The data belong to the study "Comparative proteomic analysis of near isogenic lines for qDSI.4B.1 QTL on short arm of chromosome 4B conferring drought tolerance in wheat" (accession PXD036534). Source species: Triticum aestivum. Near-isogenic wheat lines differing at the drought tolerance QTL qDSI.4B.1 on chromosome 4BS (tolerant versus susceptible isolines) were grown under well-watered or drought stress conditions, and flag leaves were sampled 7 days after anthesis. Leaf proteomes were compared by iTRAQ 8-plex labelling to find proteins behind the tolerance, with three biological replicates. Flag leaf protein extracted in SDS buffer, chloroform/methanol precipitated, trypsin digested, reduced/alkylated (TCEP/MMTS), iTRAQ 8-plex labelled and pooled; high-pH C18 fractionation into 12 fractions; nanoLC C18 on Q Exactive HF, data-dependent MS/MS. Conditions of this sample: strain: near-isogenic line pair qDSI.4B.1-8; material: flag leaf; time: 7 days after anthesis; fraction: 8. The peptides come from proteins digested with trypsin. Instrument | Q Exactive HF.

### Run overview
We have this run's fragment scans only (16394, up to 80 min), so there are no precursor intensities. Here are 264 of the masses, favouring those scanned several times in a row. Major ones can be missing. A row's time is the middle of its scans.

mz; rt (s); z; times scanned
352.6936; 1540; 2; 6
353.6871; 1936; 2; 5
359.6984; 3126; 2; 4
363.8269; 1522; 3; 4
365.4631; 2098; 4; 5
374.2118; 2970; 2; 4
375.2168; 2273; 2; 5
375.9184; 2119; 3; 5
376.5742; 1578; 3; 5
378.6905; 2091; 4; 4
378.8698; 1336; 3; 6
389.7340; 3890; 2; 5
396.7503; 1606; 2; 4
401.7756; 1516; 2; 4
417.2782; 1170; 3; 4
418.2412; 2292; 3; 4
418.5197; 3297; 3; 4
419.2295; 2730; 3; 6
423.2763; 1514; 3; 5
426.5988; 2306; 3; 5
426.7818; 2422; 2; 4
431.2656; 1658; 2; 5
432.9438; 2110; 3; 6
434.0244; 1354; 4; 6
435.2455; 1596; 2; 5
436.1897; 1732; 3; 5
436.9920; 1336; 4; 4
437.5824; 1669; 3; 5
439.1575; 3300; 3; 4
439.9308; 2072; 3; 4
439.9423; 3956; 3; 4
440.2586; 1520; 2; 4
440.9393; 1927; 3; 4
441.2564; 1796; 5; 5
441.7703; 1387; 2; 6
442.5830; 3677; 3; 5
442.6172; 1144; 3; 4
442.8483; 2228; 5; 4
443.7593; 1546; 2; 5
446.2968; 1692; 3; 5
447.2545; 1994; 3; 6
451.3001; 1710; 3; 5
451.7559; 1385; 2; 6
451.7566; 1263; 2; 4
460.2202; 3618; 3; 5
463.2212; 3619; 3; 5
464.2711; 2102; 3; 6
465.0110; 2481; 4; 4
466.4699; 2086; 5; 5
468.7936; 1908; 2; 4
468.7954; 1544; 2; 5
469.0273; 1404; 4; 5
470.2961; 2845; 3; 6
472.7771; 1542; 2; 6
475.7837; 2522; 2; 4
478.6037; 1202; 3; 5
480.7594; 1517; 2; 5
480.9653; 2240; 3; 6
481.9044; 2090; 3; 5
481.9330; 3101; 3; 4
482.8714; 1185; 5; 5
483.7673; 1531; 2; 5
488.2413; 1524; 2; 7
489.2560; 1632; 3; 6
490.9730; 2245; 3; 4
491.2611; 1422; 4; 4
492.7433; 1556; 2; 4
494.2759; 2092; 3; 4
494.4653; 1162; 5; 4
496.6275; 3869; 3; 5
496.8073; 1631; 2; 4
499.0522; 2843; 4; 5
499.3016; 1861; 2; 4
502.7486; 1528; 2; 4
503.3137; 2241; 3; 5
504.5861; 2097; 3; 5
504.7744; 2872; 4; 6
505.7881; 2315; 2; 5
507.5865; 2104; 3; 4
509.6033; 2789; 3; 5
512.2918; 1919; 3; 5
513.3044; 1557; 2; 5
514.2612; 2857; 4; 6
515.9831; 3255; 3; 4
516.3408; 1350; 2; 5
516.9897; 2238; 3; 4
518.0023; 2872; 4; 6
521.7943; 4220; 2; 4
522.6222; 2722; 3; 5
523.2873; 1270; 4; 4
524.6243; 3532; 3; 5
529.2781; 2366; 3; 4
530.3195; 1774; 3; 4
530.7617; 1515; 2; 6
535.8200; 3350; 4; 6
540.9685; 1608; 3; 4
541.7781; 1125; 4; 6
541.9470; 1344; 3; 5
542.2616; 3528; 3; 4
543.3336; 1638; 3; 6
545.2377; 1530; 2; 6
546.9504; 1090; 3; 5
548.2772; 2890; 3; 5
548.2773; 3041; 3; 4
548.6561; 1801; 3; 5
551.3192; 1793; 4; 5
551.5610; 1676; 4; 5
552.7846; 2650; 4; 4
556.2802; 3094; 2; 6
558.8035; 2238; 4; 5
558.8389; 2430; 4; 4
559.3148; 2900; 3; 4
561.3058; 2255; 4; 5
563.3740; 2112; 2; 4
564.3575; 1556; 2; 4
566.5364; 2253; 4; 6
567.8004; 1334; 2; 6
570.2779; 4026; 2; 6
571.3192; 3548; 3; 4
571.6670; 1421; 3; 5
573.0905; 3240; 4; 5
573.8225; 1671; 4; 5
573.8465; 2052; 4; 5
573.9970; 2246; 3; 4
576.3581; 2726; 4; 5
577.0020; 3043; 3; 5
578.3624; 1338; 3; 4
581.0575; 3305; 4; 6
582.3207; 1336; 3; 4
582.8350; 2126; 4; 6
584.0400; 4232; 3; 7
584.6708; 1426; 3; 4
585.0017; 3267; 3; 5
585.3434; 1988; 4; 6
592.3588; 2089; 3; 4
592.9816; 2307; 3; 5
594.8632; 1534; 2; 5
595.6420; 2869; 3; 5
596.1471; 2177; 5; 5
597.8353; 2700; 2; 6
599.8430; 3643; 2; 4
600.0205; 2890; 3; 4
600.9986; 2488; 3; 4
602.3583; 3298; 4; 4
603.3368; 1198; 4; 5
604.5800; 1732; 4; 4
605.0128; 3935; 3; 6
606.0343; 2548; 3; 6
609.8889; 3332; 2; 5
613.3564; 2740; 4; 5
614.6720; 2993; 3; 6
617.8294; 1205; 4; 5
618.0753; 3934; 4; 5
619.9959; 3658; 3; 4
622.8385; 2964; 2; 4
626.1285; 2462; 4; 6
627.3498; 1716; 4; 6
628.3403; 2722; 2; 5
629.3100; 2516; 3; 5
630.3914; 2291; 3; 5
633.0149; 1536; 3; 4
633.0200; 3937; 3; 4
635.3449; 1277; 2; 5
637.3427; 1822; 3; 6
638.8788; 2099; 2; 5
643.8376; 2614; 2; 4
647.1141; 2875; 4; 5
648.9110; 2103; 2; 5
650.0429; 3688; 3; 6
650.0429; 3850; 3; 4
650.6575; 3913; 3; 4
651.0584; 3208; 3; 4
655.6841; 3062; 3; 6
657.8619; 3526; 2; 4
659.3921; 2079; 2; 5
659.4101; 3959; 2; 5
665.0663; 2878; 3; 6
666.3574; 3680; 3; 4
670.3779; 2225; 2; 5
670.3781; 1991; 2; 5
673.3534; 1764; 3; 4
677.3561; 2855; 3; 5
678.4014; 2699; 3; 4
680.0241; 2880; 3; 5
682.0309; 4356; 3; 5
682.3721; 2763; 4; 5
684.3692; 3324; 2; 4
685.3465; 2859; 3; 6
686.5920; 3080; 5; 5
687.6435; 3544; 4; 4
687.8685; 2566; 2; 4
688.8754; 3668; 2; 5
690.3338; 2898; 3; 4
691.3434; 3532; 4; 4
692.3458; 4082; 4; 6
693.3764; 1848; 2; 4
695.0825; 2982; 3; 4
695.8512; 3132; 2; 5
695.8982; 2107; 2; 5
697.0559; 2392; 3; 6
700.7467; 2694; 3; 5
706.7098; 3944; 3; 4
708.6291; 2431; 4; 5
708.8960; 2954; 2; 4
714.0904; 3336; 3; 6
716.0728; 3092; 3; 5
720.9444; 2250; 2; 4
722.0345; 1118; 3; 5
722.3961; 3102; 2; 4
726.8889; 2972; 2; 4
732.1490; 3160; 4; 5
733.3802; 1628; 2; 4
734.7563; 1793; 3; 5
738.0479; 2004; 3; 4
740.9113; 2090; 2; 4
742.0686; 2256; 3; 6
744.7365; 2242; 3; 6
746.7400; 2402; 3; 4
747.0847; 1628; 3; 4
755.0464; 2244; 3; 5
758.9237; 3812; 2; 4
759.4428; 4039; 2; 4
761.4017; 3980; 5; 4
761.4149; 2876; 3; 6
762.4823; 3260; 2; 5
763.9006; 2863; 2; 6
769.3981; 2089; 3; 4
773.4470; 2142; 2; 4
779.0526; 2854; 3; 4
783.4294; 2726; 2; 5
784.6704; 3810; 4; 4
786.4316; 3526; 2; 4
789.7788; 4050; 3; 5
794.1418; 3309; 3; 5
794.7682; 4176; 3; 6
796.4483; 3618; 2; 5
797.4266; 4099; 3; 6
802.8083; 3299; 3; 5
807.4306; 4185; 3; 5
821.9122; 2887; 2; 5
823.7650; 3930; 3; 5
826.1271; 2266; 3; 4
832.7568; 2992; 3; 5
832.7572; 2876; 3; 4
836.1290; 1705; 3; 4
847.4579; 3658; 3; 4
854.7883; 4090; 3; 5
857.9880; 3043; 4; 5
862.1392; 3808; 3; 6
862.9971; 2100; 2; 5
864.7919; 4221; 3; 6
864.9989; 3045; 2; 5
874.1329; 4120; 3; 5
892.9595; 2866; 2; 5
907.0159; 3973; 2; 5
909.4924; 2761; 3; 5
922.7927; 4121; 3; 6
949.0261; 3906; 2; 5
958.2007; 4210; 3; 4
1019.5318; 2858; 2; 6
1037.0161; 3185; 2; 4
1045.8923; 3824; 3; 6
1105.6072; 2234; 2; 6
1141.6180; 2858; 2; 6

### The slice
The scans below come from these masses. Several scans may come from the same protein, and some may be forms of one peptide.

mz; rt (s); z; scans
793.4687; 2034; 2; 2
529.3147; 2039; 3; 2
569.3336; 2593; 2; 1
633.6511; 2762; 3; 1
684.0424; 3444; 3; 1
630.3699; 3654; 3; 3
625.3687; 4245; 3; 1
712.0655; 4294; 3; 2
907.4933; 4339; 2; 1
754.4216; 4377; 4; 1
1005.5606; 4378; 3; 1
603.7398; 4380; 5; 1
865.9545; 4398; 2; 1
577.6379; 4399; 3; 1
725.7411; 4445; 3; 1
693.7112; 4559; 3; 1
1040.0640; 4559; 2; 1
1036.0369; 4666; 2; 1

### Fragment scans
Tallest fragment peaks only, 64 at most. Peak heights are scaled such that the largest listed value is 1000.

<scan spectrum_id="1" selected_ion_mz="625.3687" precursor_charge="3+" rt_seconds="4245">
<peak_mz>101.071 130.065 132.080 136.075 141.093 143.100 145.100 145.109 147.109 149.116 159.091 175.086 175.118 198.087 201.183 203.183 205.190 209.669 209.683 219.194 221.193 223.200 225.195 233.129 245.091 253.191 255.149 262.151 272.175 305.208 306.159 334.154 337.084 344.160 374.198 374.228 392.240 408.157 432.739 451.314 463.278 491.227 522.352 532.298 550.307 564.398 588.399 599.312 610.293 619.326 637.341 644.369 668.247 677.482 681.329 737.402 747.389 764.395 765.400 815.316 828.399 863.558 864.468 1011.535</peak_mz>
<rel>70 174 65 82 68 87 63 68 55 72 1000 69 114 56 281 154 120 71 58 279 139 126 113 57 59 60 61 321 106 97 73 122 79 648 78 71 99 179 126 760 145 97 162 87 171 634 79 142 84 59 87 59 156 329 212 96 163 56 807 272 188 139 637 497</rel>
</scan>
Matched peaks: 159.091 (imm W), 765.400 (b5), 451.314 (y1), 864.468 (b6), 564.398 (y2), 1011.535 (b7), 677.482 (y3), 550.307 (b3), 747.389 (b5-H2O), 463.278 (b2), 863.558 (y4), 334.154 (FW internal), 392.240 (b1), 305.208 (tag ion), 737.402 (a5), 532.298 (b3-H2O), 637.341 (b4), 306.159 (FW-CO internal), 101.071 (imm Q), 619.326 (b4-H2O)
Candidate sequences:
#1 [+304.2054]-SASSQVFWLLK[+304.2054], probability 99%
Source protein: peptidylprolyl isomerase (LOC123165340, A0A3B6TRW7)

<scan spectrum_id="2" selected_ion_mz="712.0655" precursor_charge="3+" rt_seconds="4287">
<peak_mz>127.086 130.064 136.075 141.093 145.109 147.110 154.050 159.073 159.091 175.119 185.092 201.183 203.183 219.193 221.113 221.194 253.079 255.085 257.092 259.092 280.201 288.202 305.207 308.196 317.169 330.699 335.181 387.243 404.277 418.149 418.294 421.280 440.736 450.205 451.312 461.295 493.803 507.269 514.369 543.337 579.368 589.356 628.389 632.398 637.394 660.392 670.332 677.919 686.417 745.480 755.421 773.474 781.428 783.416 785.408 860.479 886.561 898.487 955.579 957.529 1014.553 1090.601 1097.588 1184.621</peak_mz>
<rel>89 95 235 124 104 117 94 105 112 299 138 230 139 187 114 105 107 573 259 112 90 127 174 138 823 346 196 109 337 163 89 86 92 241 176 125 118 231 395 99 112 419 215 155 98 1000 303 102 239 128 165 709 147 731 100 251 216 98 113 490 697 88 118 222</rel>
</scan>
Matched peaks: 660.392 (b4), 773.474 (b5), 1014.553 (y10), 957.529 (y9), 589.356 (b3), 514.369 (y4), 404.277 (b1), 175.119 (y1), 860.479 (y8), 686.417 (y6), 1184.621 (y12-CH4SO), 886.561 (b6), 632.398 (a4), 745.480 (a5), 288.202 (y2), 461.295 (b2), 1097.588 (y11-CH4SO), 955.579 (b7-H2O)
Candidate sequences:
#1 [+304.2054]-VGQALLSM[+15.9949]GPSSGDLLLR, probability 99%
Source protein: Uncharacterized protein (LOC123149947, A0A3B6RTF9)

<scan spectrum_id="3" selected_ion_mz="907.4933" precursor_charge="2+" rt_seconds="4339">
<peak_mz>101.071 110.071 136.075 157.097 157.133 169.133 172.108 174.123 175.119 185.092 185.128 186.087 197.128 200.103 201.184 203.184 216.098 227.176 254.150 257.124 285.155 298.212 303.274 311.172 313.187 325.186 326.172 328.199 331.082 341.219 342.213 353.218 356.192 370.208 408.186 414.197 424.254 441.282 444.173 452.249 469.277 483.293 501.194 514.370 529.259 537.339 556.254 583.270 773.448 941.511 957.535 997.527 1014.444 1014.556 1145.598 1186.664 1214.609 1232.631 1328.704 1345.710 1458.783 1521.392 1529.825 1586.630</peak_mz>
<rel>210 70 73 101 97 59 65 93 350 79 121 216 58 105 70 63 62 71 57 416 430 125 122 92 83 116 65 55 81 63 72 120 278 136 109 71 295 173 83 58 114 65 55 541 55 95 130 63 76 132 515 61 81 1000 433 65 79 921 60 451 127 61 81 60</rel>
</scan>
Relative to scan 2, this peptide measures about 320.20 Da lighter. Shared peaks include that scan's y1, y4, y9 and y10.
Matched peaks: 1014.556 (y10), 1232.631 (y12), 514.370 (y4), 957.535 (y9), 1345.710 (y13), 1145.598 (y11), 285.155 (b3), 257.124 (GQA internal), 175.119 (y1), 356.192 (b4), 186.087 (GQ internal), 101.071 (imm Q), 441.282 (a5), 370.208 (GQAL internal), 1458.783 (y14), 298.212 (ALL internal), 185.128 (AL internal), 469.277 (b5), 200.103 (QA internal), 157.097 (b2), 157.133 (AL-CO internal), 313.187 (QAL internal), 444.173 (PSSGD internal), 1529.825 (y15), 1214.609 (y12-H2O), 185.092 (PS internal), 773.448 (y7), 227.176 (LL internal), 172.108 (QA-CO internal), 997.527 (y10-NH3), 452.249 (b5-NH3), 328.199 (a4)
Candidate sequences:
#1 VGQALLSMGPSSGDLLLR, probability 99%
Source protein: Uncharacterized protein (LOC123149947, A0A3B6RTF9)

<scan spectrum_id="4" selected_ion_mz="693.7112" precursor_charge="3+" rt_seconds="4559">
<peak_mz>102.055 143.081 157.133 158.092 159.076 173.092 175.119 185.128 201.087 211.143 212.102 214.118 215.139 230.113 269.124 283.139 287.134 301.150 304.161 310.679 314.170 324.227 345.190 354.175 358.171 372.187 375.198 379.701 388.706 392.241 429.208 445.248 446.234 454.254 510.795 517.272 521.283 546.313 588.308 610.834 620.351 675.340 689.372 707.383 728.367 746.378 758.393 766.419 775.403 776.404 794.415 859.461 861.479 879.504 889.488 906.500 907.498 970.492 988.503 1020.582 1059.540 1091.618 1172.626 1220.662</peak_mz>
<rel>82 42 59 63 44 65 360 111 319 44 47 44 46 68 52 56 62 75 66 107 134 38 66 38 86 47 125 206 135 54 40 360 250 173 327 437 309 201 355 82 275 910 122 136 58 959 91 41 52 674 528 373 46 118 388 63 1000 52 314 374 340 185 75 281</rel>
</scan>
Matched peaks: 907.498 (b6), 746.378 (y8), 675.340 (y7), 776.404 (b5-H2O), 794.415 (b5), 517.272 (y5), 889.488 (b6-H2O), 1020.582 (b7), 859.461 (y9), 175.119 (y1), 588.308 (y6), 1059.540 (y11), 201.087 (AE internal), 988.503 (y10), 521.283 (b2), 1220.662 (b9), 620.351 (b3), 446.234 (y4), 1091.618 (b8), 707.383 (b4), 314.170 (IAE internal), 375.198 (y3), 689.372 (b4-H2O), 879.504 (a6), 185.128 (IA internal), 358.171 (y3-NH3), 102.055 (imm E), 301.150 (ASAA internal), 1172.626 (y12), 230.113 (ASA internal), 304.161 (y2), 173.092 (AE-CO internal), 158.092 (y1-NH3), 287.134 (y2-NH3), 157.133 (IA-CO internal), 728.367 (y8-H2O), 392.241 (b1), 970.492 (y10-H2O), 212.102 (ASA-H2O internal), 159.076 (AS internal), 214.118 (AAA internal), 143.081 (AA internal), 766.419 (a5), 429.208 (y4-NH3)
Candidate sequences:
#1 [+304.2054]-SEVSSLIAELASAAAAER, probability 99%
Source protein: Uncharacterized protein (LOC123149947, A0A3B6RTF9)

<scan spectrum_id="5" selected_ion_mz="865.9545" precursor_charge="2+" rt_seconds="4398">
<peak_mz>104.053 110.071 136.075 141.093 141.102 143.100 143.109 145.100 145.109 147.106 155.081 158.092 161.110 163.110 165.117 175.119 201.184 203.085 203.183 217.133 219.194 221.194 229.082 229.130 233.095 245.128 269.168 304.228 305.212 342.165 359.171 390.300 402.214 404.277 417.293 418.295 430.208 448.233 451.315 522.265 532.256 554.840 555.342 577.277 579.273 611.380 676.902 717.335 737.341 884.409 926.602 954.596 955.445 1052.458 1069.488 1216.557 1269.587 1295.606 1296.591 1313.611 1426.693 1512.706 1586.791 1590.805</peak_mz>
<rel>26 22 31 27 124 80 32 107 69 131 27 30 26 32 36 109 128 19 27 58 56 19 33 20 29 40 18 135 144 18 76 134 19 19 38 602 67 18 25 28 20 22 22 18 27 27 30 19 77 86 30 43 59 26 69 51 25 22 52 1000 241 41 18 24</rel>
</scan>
Matched peaks: 1313.611 (y12), 418.295 (b1), 305.212 (tag ion), 390.300 (a1), 175.119 (y1), 884.409 (y8), 737.341 (y7), 359.171 (PFN internal), 1069.488 (y10), 430.208 (PFNA internal), 955.445 (y9), 217.133 (PF-CO internal), 1296.591 (y12-NH3), 1216.557 (y11), 245.128 (PF internal), 158.092 (y1-NH3), 233.095 (TM internal), 579.273 (y5), 104.053 (imm M), 1052.458 (y10-NH3), 1295.606 (y12-H2O), 229.130 (y2-NH3), 203.085 (MA internal), 577.277 (PFNAF internal), 448.233 (y4)
Candidate sequences:
#1 [+304.2054]-LPFNAFGTMAMAR, probability 99%
Source protein: peptidylprolyl isomerase (LOC123165340, A0A3B6TRW7)

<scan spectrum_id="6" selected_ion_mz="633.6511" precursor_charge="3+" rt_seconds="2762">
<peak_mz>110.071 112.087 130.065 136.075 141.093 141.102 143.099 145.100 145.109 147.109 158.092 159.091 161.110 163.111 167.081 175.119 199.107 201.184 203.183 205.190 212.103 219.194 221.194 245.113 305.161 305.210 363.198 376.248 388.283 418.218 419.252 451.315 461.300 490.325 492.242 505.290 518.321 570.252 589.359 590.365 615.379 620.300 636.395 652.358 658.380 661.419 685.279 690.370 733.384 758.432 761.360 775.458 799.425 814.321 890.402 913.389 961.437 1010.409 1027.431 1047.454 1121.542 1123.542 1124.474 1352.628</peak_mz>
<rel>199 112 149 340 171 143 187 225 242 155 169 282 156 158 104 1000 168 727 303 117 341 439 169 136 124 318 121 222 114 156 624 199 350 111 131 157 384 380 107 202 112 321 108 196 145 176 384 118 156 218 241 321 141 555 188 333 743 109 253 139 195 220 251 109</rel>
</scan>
Matched peaks: 175.119 (y1), 814.321 (y6), 685.279 (y5), 570.252 (y4), 913.389 (y7), 775.458 (b4), 305.210 (tag ion), 1027.431 (y8), 758.432 (b4-NH3), 661.419 (b3), 158.092 (y1-NH3), 305.161 (y2-NH3), 112.087 (imm R-NH3), 1010.409 (y8-NH3)
Candidate sequences:
#1 IK[+304.2054]DNPNVEDC[+45.9877]VFR, probability 99%
Source protein: peptidylprolyl isomerase (LOC123165340, A0A3B6TRW7)

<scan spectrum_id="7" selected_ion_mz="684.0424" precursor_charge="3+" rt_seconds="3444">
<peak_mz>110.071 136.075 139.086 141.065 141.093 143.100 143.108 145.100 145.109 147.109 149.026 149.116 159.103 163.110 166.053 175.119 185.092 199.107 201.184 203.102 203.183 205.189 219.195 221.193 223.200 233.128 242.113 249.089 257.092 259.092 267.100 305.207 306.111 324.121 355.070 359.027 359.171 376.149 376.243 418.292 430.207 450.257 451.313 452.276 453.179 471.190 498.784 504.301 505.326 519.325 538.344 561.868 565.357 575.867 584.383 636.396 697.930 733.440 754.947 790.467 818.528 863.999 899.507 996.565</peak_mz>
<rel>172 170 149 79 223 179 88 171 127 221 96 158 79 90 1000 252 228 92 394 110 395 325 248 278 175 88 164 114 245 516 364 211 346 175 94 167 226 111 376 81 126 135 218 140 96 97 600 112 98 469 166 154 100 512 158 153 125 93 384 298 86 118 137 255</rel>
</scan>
Matched peaks: 166.053 (y1), 575.867 (b5²⁺), 519.325 (b4²⁺), 754.947 (b8²⁺), 376.243 (b1), 267.100 (y2), 306.111 (y3-H2O), 790.467 (b9²⁺), 359.171 (PFN internal), 305.207 (tag ion), 324.121 (y3), 430.207 (PFNA internal), 697.930 (b7²⁺), 863.999 (b10²⁺), 249.089 (y2-H2O), 504.301 (b2), 203.102 (y2-CH4SO), 471.190 (y4), 453.179 (y4-H2O)
Candidate sequences:
#1 [+304.2054]-AQTK[+304.2054]LPFNAFGTM[+15.9949], probability 99%
Source protein: peptidylprolyl isomerase (LOC123165340, A0A3B6TRW7)

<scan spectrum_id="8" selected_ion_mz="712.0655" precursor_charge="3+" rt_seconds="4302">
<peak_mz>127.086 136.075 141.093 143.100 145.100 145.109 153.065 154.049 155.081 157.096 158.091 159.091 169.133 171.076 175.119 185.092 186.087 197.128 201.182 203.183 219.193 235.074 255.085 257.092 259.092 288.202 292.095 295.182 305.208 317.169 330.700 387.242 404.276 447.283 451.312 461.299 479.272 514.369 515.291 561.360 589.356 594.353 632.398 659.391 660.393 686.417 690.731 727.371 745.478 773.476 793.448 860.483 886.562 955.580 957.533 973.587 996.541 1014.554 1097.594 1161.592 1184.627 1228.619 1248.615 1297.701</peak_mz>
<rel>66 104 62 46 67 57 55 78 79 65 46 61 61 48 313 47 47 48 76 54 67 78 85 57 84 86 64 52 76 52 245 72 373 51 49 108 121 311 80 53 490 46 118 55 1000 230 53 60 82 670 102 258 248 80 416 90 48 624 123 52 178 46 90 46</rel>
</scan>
The same precursor as scan 2 and at about the same time. The peaks in common include that scan's b6, y1, y2, y4, y6, y8, y9 and y10.
Matched peaks: 660.393 (b4), 773.476 (b5), 1014.554 (y10), 589.356 (b3), 957.533 (y9), 404.276 (b1), 175.119 (y1), 514.369 (y4), 860.483 (y8), 886.562 (b6), 686.417 (y6), 1184.627 (y12-CH4SO), 1097.594 (y11-CH4SO), 479.272 (y9²⁺), 632.398 (a4), 461.299 (b2), 1248.615 (y12), 973.587 (b7), 288.202 (y2), 955.580 (b7-H2O), 155.081 (GP internal), 235.074 (SM[+15.9949] internal), 127.086 (GP-CO internal), 157.096 (PS-CO internal), 292.095 (SM[+15.9949]G internal), 561.360 (a3), 690.731 (precursor-CH4SO³⁺), 1161.592 (y11), 996.541 (y10-H2O), 186.087 (GQ internal), 185.092 (PS internal), 1297.701 (y13-CH4SO), 158.091 (y1-NH3)
Candidate sequences:
#1 [+304.2054]-VGQALLSM[+15.9949]GPSSGDLLLR, probability 99%
Source protein: Uncharacterized protein (LOC123149947, A0A3B6RTF9)

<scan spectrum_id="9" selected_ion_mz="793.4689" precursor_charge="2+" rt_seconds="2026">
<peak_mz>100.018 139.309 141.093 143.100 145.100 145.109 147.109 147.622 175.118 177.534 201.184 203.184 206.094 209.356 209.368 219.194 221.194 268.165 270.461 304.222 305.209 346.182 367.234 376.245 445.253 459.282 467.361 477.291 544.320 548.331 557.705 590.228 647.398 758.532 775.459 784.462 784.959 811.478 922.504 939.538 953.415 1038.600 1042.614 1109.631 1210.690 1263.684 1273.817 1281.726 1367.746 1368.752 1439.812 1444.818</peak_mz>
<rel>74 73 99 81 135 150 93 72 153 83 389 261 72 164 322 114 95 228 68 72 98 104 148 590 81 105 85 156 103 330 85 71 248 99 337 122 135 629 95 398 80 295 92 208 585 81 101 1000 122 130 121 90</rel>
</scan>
Matched peaks: 811.478 (y9), 376.245 (b1), 1210.690 (y13), 939.538 (y10), 775.459 (b5), 548.331 (b3), 1038.600 (y11), 647.398 (b4), 268.165 (PAV internal), 1109.631 (y12), 477.291 (b2), 175.118 (y1), 367.234 (PAVV internal), 784.959 (precursor-NH3²⁺), 784.462 (precursor-H2O²⁺), 459.282 (b2-H2O), 346.182 (y4), 544.320 (y6), 305.209 (tag ion), 922.504 (y10-NH3), 1042.614 (b8), 445.253 (y5)
Candidate sequences:
#1 [+304.2054]-ATAVQPAVVVGGGR, probability 99%
Source protein: Uncharacterized protein (LOC123149947, A0A3B6RTF9)

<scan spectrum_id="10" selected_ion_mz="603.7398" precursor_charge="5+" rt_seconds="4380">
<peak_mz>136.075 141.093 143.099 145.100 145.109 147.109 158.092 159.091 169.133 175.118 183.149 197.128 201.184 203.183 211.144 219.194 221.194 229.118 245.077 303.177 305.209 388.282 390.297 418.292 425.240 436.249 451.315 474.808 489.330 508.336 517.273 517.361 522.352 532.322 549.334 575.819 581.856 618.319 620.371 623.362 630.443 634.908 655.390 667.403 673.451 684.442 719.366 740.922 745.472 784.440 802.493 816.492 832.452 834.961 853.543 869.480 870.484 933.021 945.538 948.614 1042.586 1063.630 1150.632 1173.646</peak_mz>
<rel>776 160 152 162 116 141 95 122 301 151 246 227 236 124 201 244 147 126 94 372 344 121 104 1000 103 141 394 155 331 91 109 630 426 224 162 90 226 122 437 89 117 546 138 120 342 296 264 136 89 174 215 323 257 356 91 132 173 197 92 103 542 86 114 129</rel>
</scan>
Matched peaks: 418.292 (b1), 136.075 (imm Y), 517.361 (b2), 451.315 (y1), 834.961 (y12²⁺), 305.209 (tag ion), 581.856 (y7²⁺), 532.322 (y6²⁺), 802.493 (b5), 933.021 (y14²⁺), 784.440 (y11²⁺), 474.808 (y5²⁺), 655.390 (y8²⁺), 740.922 (y10²⁺), 630.443 (b3), 1150.632 (b8), 390.297 (a1), 948.614 (y5), 745.472 (b4), 1063.630 (y6)
Candidate sequences:
#1 [+304.2054]-IVLDGYNAPVTSGNFVDLVERK[+304.2054], probability 99%
Source protein: peptidylprolyl isomerase (LOC123165340, A0A3B6TRW7)

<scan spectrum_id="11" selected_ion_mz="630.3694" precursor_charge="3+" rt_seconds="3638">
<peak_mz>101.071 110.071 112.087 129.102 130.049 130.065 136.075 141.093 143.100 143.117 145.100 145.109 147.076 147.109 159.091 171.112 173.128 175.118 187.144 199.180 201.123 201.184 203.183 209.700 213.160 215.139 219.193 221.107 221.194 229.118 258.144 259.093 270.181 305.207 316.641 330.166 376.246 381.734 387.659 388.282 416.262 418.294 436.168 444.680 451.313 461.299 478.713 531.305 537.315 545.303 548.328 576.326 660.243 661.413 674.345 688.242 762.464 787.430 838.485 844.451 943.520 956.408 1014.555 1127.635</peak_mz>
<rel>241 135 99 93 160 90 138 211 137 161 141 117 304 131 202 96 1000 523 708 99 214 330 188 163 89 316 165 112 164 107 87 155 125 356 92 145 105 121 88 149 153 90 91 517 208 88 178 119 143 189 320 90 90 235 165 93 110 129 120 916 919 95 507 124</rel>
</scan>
Matched peaks: 943.520 (y8), 844.451 (y7), 187.144 (a2), 175.118 (y1), 1014.555 (y9), 215.139 (b2), 101.071 (imm Q), 661.413 (LDK[+304.2054] internal), 545.303 (y4), 674.345 (y5), 416.262 (y3), 330.166 (b3), 787.430 (y6), 270.181 (VGL internal), 1127.635 (y10), 381.734 (b4²⁺), 762.464 (b4), 112.087 (imm R-NH3)
Candidate sequences:
#1 TLDK[+304.2054]LAVGLEELQR, probability 99%
Source protein: peptidylprolyl isomerase (LOC123165340, A0A3B6TRW7)

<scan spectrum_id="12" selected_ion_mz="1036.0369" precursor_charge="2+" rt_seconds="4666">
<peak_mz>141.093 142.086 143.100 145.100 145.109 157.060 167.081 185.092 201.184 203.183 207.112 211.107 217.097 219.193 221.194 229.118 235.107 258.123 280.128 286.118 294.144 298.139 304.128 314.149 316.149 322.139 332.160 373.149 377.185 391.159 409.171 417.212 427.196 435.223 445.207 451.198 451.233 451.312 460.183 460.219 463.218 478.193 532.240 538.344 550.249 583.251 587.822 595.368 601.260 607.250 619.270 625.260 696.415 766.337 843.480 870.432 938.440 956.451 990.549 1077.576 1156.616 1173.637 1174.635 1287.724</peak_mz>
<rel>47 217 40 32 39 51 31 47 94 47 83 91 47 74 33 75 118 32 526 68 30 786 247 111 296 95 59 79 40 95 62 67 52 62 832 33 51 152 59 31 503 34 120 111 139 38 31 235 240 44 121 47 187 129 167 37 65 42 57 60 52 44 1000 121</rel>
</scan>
Matched peaks: no assignments
Candidate sequences: not identified

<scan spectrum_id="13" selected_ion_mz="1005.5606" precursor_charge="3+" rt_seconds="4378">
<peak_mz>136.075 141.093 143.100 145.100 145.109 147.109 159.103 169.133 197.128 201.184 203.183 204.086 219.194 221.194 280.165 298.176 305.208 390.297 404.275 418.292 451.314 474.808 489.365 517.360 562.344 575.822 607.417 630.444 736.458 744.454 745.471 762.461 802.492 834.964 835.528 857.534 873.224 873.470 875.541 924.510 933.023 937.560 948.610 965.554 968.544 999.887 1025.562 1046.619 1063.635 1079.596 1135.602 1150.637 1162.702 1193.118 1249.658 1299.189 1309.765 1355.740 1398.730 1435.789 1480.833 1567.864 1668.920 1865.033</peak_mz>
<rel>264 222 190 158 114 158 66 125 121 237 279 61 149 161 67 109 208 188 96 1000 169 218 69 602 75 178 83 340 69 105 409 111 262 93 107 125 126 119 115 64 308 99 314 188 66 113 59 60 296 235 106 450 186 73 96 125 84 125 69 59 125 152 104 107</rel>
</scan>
The same neutral mass as scan 10, in a different charge state and at about the same time. The peaks in common include that scan's b5, b8, y1, y5, y5²⁺, y6, y12²⁺ and y14²⁺.
Matched peaks: 418.292 (b1), 517.360 (b2), 1150.637 (b8), 745.471 (b4), 630.444 (b3), 948.610 (y5), 933.023 (y14²⁺), 1063.635 (y6), 136.075 (imm Y), 802.492 (b5), 1079.596 (b7), 474.808 (y5²⁺), 390.297 (a1), 965.554 (b6), 1162.702 (y7), 451.314 (y1), 1567.864 (y11), 169.133 (PV-CO internal), 1480.833 (y10), 1299.189 (y21²⁺), 197.128 (PV internal), 999.887 (precursor-NH3³⁺), 298.176 (PVT internal), 1865.033 (y14), 835.528 (y4), 1135.602 (y18²⁺), 1668.920 (y12), 937.560 (a6), 1249.658 (y20²⁺), 834.964 (y12²⁺), 1309.765 (y8), 607.417 (y2), 1193.118 (y19²⁺), 489.365 (a2), 736.458 (y3), 280.165 (PVT-H2O internal), 968.544 (y15²⁺), 924.510 (y14-NH3²⁺), 1046.619 (y6-NH3), 1025.562 (y16²⁺)
Candidate sequences:
#1 [+304.2054]-IVLDGYNAPVTSGNFVDLVERK[+304.2054], probability 99%
Source protein: peptidylprolyl isomerase (LOC123165340, A0A3B6TRW7)

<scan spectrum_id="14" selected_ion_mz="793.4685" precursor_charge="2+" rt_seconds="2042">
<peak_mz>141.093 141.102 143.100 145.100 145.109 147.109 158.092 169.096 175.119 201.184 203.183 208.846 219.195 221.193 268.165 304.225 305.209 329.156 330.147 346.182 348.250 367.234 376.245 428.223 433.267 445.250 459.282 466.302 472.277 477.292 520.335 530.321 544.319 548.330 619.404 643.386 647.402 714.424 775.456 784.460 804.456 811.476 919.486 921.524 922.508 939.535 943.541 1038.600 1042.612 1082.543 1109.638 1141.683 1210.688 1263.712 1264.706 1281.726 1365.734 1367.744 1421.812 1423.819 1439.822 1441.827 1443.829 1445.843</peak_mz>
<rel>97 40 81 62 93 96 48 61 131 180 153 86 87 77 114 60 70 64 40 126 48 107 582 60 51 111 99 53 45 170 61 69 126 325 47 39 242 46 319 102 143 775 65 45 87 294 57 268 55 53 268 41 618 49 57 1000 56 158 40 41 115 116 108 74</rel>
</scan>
The same precursor as scan 9 and at about the same time. Shared peaks include that scan's y4, y5, y6, y9, y10, y11, y12 and y13.
Matched peaks: 811.476 (y9), 1210.688 (y13), 376.245 (b1), 548.330 (b3), 775.456 (b5), 939.535 (y10), 1038.600 (y11), 1109.638 (y12), 647.402 (b4), 477.292 (b2), 175.119 (y1), 346.182 (y4), 544.319 (y6), 268.165 (PAV internal), 445.250 (y5), 367.234 (PAVV internal), 784.460 (precursor-H2O²⁺), 459.282 (b2-H2O), 922.508 (y10-NH3), 530.321 (b3-H2O), 329.156 (y4-NH3), 169.096 (PA internal), 520.335 (a3), 428.223 (y5-NH3), 943.541 (b7), 1042.612 (b8), 466.302 (PAVVV internal), 158.092 (y1-NH3), 348.250 (a1), 619.404 (a4), 714.424 (y8), 1141.683 (b9), 141.102 (PA-CO internal), 643.386 (y7)
Candidate sequences:
#1 [+304.2054]-ATAVQPAVVVGGGR, probability 99%
Source protein: Uncharacterized protein (LOC123149947, A0A3B6RTF9)

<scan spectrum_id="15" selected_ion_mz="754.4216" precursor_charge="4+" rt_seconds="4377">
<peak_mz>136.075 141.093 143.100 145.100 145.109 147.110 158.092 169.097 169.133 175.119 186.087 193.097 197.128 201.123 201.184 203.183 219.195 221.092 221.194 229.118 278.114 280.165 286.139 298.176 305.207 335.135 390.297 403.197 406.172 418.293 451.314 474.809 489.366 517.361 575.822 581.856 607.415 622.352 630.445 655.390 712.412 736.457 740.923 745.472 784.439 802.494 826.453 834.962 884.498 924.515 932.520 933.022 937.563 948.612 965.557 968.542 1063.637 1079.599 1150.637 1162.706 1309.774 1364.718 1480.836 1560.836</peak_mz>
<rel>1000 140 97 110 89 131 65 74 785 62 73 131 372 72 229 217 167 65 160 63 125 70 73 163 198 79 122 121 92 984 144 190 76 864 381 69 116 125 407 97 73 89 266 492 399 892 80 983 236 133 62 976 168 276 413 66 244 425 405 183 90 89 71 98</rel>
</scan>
The same neutral mass as scan 13, at another charge and at about the same time. Shared peaks include scan 13's y5²⁺, y6, y7, y8, y10, y12²⁺, y14²⁺ and y15²⁺.
Matched peaks: 136.075 (imm Y), 418.293 (b1), 834.962 (y12²⁺), 933.022 (y14²⁺), 802.494 (b5), 517.361 (b2), 169.133 (PV-CO internal), 745.472 (b4), 1079.599 (b7), 965.557 (b6), 630.445 (b3), 1150.637 (b8), 784.439 (y11²⁺), 197.128 (PV internal), 948.612 (y5), 740.923 (y10²⁺), 1063.637 (y6), 884.498 (y13²⁺), 474.809 (y5²⁺), 1162.706 (y7), 937.563 (a6), 298.176 (PVT internal), 451.314 (y1), 924.515 (y14-NH3²⁺), 193.097 (GY-CO internal), 622.352 (y14³⁺), 278.114 (YN internal), 390.297 (a1), 607.415 (y2), 655.390 (y8²⁺), 406.172 (GYNA internal), 1309.774 (y8), 736.457 (y3), 826.453 (y12-NH3²⁺), 335.135 (GYN internal), 489.366 (a2), 169.097 (AP internal), 286.139 (LDG internal), 186.087 (NA internal), 712.412 (y9²⁺), 201.123 (VT internal), 1480.836 (y10), 280.165 (PVT-H2O internal), 581.856 (y7²⁺), 968.542 (y15²⁺), 221.092 (GY internal), 158.092 (NA-CO internal), 229.118 (LD internal)
Candidate sequences:
#1 [+304.2054]-IVLDGYNAPVTSGNFVDLVERK[+304.2054], probability 99%
Source protein: peptidylprolyl isomerase (LOC123165340, A0A3B6TRW7)

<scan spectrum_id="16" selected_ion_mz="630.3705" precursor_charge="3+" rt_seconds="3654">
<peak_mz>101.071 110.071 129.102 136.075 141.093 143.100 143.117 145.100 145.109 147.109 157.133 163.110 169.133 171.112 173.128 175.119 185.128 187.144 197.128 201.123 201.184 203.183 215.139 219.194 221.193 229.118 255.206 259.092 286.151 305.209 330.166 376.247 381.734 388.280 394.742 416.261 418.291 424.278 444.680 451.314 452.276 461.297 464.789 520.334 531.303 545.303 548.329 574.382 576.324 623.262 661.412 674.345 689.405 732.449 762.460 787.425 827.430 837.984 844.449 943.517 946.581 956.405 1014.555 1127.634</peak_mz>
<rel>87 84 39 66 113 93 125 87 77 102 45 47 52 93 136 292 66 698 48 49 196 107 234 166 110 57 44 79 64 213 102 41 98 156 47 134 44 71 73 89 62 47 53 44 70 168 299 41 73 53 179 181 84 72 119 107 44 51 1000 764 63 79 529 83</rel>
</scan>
Same precursor as scan 11 and at about the same time. The peaks in common include that scan's y3, y4, y5, y6, y7, y8, y9 and y10.
Matched peaks: 844.449 (y7), 943.517 (y8), 187.144 (a2), 1014.555 (y9), 548.329 (DK[+304.2054] internal), 175.119 (y1), 215.139 (b2), 674.345 (y5), 661.412 (LDK[+304.2054] internal), 545.303 (y4), 416.261 (y3), 143.117 (AV-CO internal), 762.460 (b4), 787.425 (y6), 330.166 (b3), 381.734 (b4²⁺), 171.112 (AV internal), 101.071 (imm Q), 1127.634 (y10), 259.092 (EE internal), 732.449 (DK[+304.2054]LA internal), 185.128 (LA internal), 286.151 (y2-NH3), 946.581 (b6), 229.118 (LD internal), 464.789 (b6-H2O²⁺), 837.984 (y12²⁺), 201.123 (LD-CO internal), 197.128 (b2-H2O), 157.133 (LA-CO internal), 827.430 (y7-NH3), 520.334 (DK[+304.2054]-CO internal)
Candidate sequences:
#1 TLDK[+304.2054]LAVGLEELQR, probability 99%
Source protein: peptidylprolyl isomerase (LOC123165340, A0A3B6TRW7)

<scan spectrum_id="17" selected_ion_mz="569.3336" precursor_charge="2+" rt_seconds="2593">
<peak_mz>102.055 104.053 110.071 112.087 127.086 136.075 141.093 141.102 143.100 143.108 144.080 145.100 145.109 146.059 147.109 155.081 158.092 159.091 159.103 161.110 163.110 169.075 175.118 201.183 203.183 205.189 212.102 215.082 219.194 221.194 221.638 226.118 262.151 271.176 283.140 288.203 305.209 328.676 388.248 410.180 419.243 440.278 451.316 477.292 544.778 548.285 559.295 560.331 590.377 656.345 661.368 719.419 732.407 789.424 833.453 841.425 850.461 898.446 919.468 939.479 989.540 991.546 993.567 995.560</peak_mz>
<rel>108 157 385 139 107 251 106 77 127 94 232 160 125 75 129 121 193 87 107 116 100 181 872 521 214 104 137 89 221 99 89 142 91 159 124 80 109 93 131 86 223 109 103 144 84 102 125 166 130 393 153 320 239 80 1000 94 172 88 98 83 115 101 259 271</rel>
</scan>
Matched peaks: 175.118 (y1), 719.419 (b4), 732.407 (y6), 419.243 (y3), 158.092 (y1-NH3), 850.461 (b5), 560.331 (precursor-H2O²⁺), 271.176 (y2-NH3), 104.053 (imm M), 661.368 (y5), 477.292 (b2), 112.087 (imm R-NH3), 590.377 (b3), 102.055 (imm E), 548.285 (y4), 288.203 (y2)
Candidate sequences:
#1 [+304.2054]-TALEMLR, probability 99%
Source protein: EXS domain-containing protein (LOC123164701, A0A3B6TN00)

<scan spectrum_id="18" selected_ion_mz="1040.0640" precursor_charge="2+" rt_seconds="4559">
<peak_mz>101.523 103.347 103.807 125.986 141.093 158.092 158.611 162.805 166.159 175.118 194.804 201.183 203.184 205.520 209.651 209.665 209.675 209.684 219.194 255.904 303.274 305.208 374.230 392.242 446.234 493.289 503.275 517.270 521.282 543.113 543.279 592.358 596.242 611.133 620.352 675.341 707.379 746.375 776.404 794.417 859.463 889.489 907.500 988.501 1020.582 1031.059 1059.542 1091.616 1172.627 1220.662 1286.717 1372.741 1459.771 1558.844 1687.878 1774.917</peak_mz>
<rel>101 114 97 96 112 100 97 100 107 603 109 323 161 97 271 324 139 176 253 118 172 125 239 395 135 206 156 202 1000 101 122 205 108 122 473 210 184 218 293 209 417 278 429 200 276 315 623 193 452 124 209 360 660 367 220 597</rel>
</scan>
The same neutral mass as scan 4, at another charge and at about the same time. The peaks in common include scan 4's y4, y5, y7, y8, y9, y10, y11 and y12.
Matched peaks: 521.282 (b2), 1459.771 (y15), 1059.542 (y11), 175.118 (y1), 620.352 (b3), 1172.627 (y12), 907.500 (b6), 859.463 (y9), 392.242 (b1), 1558.844 (y16), 1372.741 (y14), 1031.059 (precursor-H2O²⁺), 776.404 (b5-H2O), 889.489 (b6-H2O), 1020.582 (b7), 1687.878 (y17), 746.375 (y8), 675.341 (y7), 794.417 (b5), 493.289 (a2), 592.358 (a3), 517.270 (y5), 988.501 (y10), 1091.616 (b8), 707.379 (b4), 503.275 (b2-H2O), 446.234 (y4), 1220.662 (b9), 158.092 (y1-NH3)
Candidate sequences:
#1 [+304.2054]-SEVSSLIAELASAAAAER, probability 99%
Source protein: Uncharacterized protein (LOC123149947, A0A3B6RTF9)

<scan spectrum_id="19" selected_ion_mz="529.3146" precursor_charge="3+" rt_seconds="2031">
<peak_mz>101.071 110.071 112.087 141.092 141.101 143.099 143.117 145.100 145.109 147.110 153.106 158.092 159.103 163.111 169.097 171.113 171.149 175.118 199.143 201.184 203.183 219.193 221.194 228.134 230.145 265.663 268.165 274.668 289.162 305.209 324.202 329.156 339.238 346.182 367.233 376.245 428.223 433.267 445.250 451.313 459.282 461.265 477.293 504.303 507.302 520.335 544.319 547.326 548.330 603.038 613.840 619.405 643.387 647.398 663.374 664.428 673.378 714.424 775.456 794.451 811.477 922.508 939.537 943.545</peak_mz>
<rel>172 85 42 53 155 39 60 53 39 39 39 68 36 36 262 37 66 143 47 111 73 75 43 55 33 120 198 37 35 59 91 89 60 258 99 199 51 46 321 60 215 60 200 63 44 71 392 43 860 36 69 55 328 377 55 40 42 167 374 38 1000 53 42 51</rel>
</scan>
The same neutral mass as scan 14, at another charge and at about the same time. Shared peaks include that scan's y1, y4, y5, y6, y7, y8, y9 and y10.
Matched peaks: 811.477 (y9), 548.330 (b3), 544.319 (y6), 647.398 (b4), 775.456 (b5), 643.387 (y7), 445.250 (y5), 169.097 (PA internal), 346.182 (y4), 459.282 (b2-H2O), 477.293 (b2), 376.245 (b1), 268.165 (PAV internal), 101.071 (imm Q), 714.424 (y8), 141.101 (PA-CO internal), 175.118 (y1), 367.233 (PAVV internal), 329.156 (y4-NH3), 520.335 (a3), 158.092 (y1-NH3), 171.149 (VV-CO internal), 143.117 (AV-CO internal), 228.134 (VQ internal), 619.405 (a4), 922.508 (y10-NH3), 943.545 (b7), 428.223 (y5-NH3), 199.143 (VV internal), 112.087 (imm R-NH3), 939.537 (y10), 794.451 (y9-NH3), 171.113 (AV internal), 289.162 (y3)
Candidate sequences:
#1 [+304.2054]-ATAVQPAVVVGGGR, probability 99%
Source protein: Uncharacterized protein (LOC123149947, A0A3B6RTF9)

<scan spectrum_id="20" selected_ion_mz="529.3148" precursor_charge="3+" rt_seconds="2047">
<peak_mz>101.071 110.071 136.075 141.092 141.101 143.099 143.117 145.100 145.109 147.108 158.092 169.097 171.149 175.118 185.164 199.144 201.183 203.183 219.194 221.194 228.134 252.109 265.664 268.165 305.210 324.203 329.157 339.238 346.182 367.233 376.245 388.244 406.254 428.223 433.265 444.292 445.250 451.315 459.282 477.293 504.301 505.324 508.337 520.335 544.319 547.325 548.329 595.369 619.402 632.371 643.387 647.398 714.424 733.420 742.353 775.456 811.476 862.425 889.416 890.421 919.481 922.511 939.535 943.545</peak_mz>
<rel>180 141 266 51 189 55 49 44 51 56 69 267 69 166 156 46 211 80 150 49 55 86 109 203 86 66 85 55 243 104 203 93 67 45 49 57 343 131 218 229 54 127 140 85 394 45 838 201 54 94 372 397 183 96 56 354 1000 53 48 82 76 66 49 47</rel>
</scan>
Same neutral mass as scan 14, in a different charge state and at about the same time. The peaks in common include scan 14's y1, y4, y5, y6, y7, y8, y9 and y10.
Matched peaks: 811.476 (y9), 548.329 (b3), 647.398 (b4), 544.319 (y6), 643.387 (y7), 775.456 (b5), 445.250 (y5), 169.097 (PA internal), 346.182 (y4), 477.293 (b2), 459.282 (b2-H2O), 376.245 (b1), 268.165 (PAV internal), 141.101 (PA-CO internal), 714.424 (y8), 101.071 (imm Q), 175.118 (y1), 367.233 (PAVV internal), 305.210 (tag ion), 520.335 (a3), 329.157 (y4-NH3), 158.092 (y1-NH3), 171.149 (VV-CO internal), 922.511 (y10-NH3), 228.134 (VQ internal), 619.402 (a4), 939.535 (y10), 943.545 (b7), 199.144 (VV internal), 428.223 (y5-NH3)
Candidate sequences:
#1 [+304.2054]-ATAVQPAVVVGGGR, probability 99%
Source protein: Uncharacterized protein (LOC123149947, A0A3B6RTF9)

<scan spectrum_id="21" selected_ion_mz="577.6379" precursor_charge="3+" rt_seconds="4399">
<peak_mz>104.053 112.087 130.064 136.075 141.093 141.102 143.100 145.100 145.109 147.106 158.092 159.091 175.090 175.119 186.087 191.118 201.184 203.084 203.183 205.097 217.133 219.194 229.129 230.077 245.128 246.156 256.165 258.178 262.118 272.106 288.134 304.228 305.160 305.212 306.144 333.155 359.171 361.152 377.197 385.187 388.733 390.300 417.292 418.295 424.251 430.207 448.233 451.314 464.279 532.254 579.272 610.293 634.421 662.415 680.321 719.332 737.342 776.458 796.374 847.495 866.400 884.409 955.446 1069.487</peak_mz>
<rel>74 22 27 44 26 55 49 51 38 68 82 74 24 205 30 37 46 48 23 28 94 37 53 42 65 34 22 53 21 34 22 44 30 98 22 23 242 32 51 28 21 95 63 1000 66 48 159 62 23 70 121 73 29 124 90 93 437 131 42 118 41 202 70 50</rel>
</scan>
The same neutral mass as scan 5, at another charge and at about the same time. The peaks in common include scan 5's b1, y1, y4, y5, y7, y8, y9 and y10.
Matched peaks: 418.295 (b1), 737.342 (y7), 359.171 (PFN internal), 175.119 (y1), 884.409 (y8), 448.233 (y4), 776.458 (b4), 662.415 (b3), 579.272 (y5), 847.495 (b5), 305.212 (tag ion), 390.300 (a1), 217.133 (PF-CO internal), 719.332 (y7-H2O), 680.321 (y6), 158.092 (y1-NH3), 104.053 (imm M), 955.446 (y9), 245.128 (PF internal), 229.129 (y2-NH3), 377.197 (y3), 1069.487 (y10), 203.084 (MA internal), 430.207 (PFNA internal), 866.400 (y8-H2O), 246.156 (y2), 361.152 (GTMA internal), 186.087 (NA internal), 634.421 (a3), 205.097 (FG internal), 175.090 (MA-CO internal), 333.155 (FNA internal), 288.134 (FGT-H2O internal), 112.087 (imm R-NH3), 306.144 (FGT internal), 262.118 (FN internal)
Candidate sequences:
#1 [+304.2054]-LPFNAFGTMAMAR, probability 99%
Source protein: peptidylprolyl isomerase (LOC123165340, A0A3B6TRW7)

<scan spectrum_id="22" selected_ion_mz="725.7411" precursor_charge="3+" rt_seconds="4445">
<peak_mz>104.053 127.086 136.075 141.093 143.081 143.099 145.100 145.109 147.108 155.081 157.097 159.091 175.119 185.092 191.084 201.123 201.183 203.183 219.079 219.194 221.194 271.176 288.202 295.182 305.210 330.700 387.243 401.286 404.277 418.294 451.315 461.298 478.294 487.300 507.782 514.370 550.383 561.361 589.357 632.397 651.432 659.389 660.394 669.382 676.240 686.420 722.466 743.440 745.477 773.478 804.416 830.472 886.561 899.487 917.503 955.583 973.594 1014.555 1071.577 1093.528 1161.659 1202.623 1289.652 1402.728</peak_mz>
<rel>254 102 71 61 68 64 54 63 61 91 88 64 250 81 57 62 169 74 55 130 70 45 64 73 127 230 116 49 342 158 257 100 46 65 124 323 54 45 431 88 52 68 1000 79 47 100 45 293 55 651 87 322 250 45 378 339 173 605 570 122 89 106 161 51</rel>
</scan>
Matched peaks: 660.394 (b4), 773.478 (b5), 1014.555 (y10), 1071.577 (y11), 589.357 (b3), 917.503 (y9), 404.277 (b1), 955.583 (b7-H2O), 514.370 (y4), 830.472 (y8), 743.440 (y7), 104.053 (imm M), 175.119 (y1), 886.561 (b6), 973.594 (b7), 1289.652 (y13), 305.210 (tag ion), 507.782 (y10²⁺), 1202.623 (y12), 127.086 (GP-CO internal), 686.420 (y6), 461.298 (b2), 155.081 (GP internal), 1161.659 (b9), 157.097 (PS-CO internal), 632.397 (a4), 185.092 (PS internal), 288.202 (y2), 201.123 (LS internal), 191.084 (SM-CO internal), 219.079 (SM internal), 1402.728 (y14), 401.286 (y3), 271.176 (y2-NH3), 899.487 (y9-H2O), 561.361 (a3)
Candidate sequences:
#1 [+304.2054]-VGQALLSMGPSSGGDLLLR, probability 99%
Source protein: a variant or close relative of Uncharacterized protein (LOC123149947, A0A3B6RTF9)

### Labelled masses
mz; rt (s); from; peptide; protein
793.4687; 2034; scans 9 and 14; [+304.2054]-ATAVQPAVVVGGGR; Uncharacterized protein (A0A3B6RTF9)
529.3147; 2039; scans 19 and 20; [+304.2054]-ATAVQPAVVVGGGR; Uncharacterized protein (A0A3B6RTF9)
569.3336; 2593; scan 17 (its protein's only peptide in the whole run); [+304.2054]-TALEMLR; EXS domain-containing protein (A0A3B6TN00) (rests on one peptide)
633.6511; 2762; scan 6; IK[+304.2054]DNPNVEDC[+45.9877]VFR; peptidylprolyl isomerase (A0A3B6TRW7)
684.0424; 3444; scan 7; [+304.2054]-AQTK[+304.2054]LPFNAFGTM[+15.9949]; peptidylprolyl isomerase (A0A3B6TRW7)
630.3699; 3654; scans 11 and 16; TLDK[+304.2054]LAVGLEELQR; peptidylprolyl isomerase (A0A3B6TRW7)
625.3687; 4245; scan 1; [+304.2054]-SASSQVFWLLK[+304.2054]; peptidylprolyl isomerase (A0A3B6TRW7)
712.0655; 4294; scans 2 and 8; [+304.2054]-VGQALLSM[+15.9949]GPSSGDLLLR; Uncharacterized protein (A0A3B6RTF9)
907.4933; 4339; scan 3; VGQALLSMGPSSGDLLLR; Uncharacterized protein (A0A3B6RTF9)
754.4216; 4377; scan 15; [+304.2054]-IVLDGYNAPVTSGNFVDLVERK[+304.2054]; peptidylprolyl isomerase (A0A3B6TRW7)
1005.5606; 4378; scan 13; [+304.2054]-IVLDGYNAPVTSGNFVDLVERK[+304.2054]; peptidylprolyl isomerase (A0A3B6TRW7)
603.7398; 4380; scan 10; [+304.2054]-IVLDGYNAPVTSGNFVDLVERK[+304.2054]; peptidylprolyl isomerase (A0A3B6TRW7)
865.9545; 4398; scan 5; [+304.2054]-LPFNAFGTMAMAR; peptidylprolyl isomerase (A0A3B6TRW7)
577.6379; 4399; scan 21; [+304.2054]-LPFNAFGTMAMAR; peptidylprolyl isomerase (A0A3B6TRW7)
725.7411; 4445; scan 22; [+304.2054]-VGQALLSMGPSSGGDLLLR; a variant or close relative of Uncharacterized protein (A0A3B6RTF9)
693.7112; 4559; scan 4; [+304.2054]-SEVSSLIAELASAAAAER; Uncharacterized protein (A0A3B6RTF9)
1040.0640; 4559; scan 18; [+304.2054]-SEVSSLIAELASAAAAER; Uncharacterized protein (A0A3B6RTF9)
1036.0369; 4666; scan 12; unknown; -

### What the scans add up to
- Scans 1, 5, 6, 7, 10, 11, 13, 15, 16 and 21: 6 peptides of peptidylprolyl isomerase (LOC123165340, A0A3B6TRW7). These scans cover residues 162-175, 233-267, 339-355 and 362-372 of its 431 residues.
- Scans 2, 3, 4, 8, 9, 14, 18, 19, 20 and 22: 4 peptides of Uncharacterized protein (LOC123149947, A0A3B6RTF9) or of its close relatives.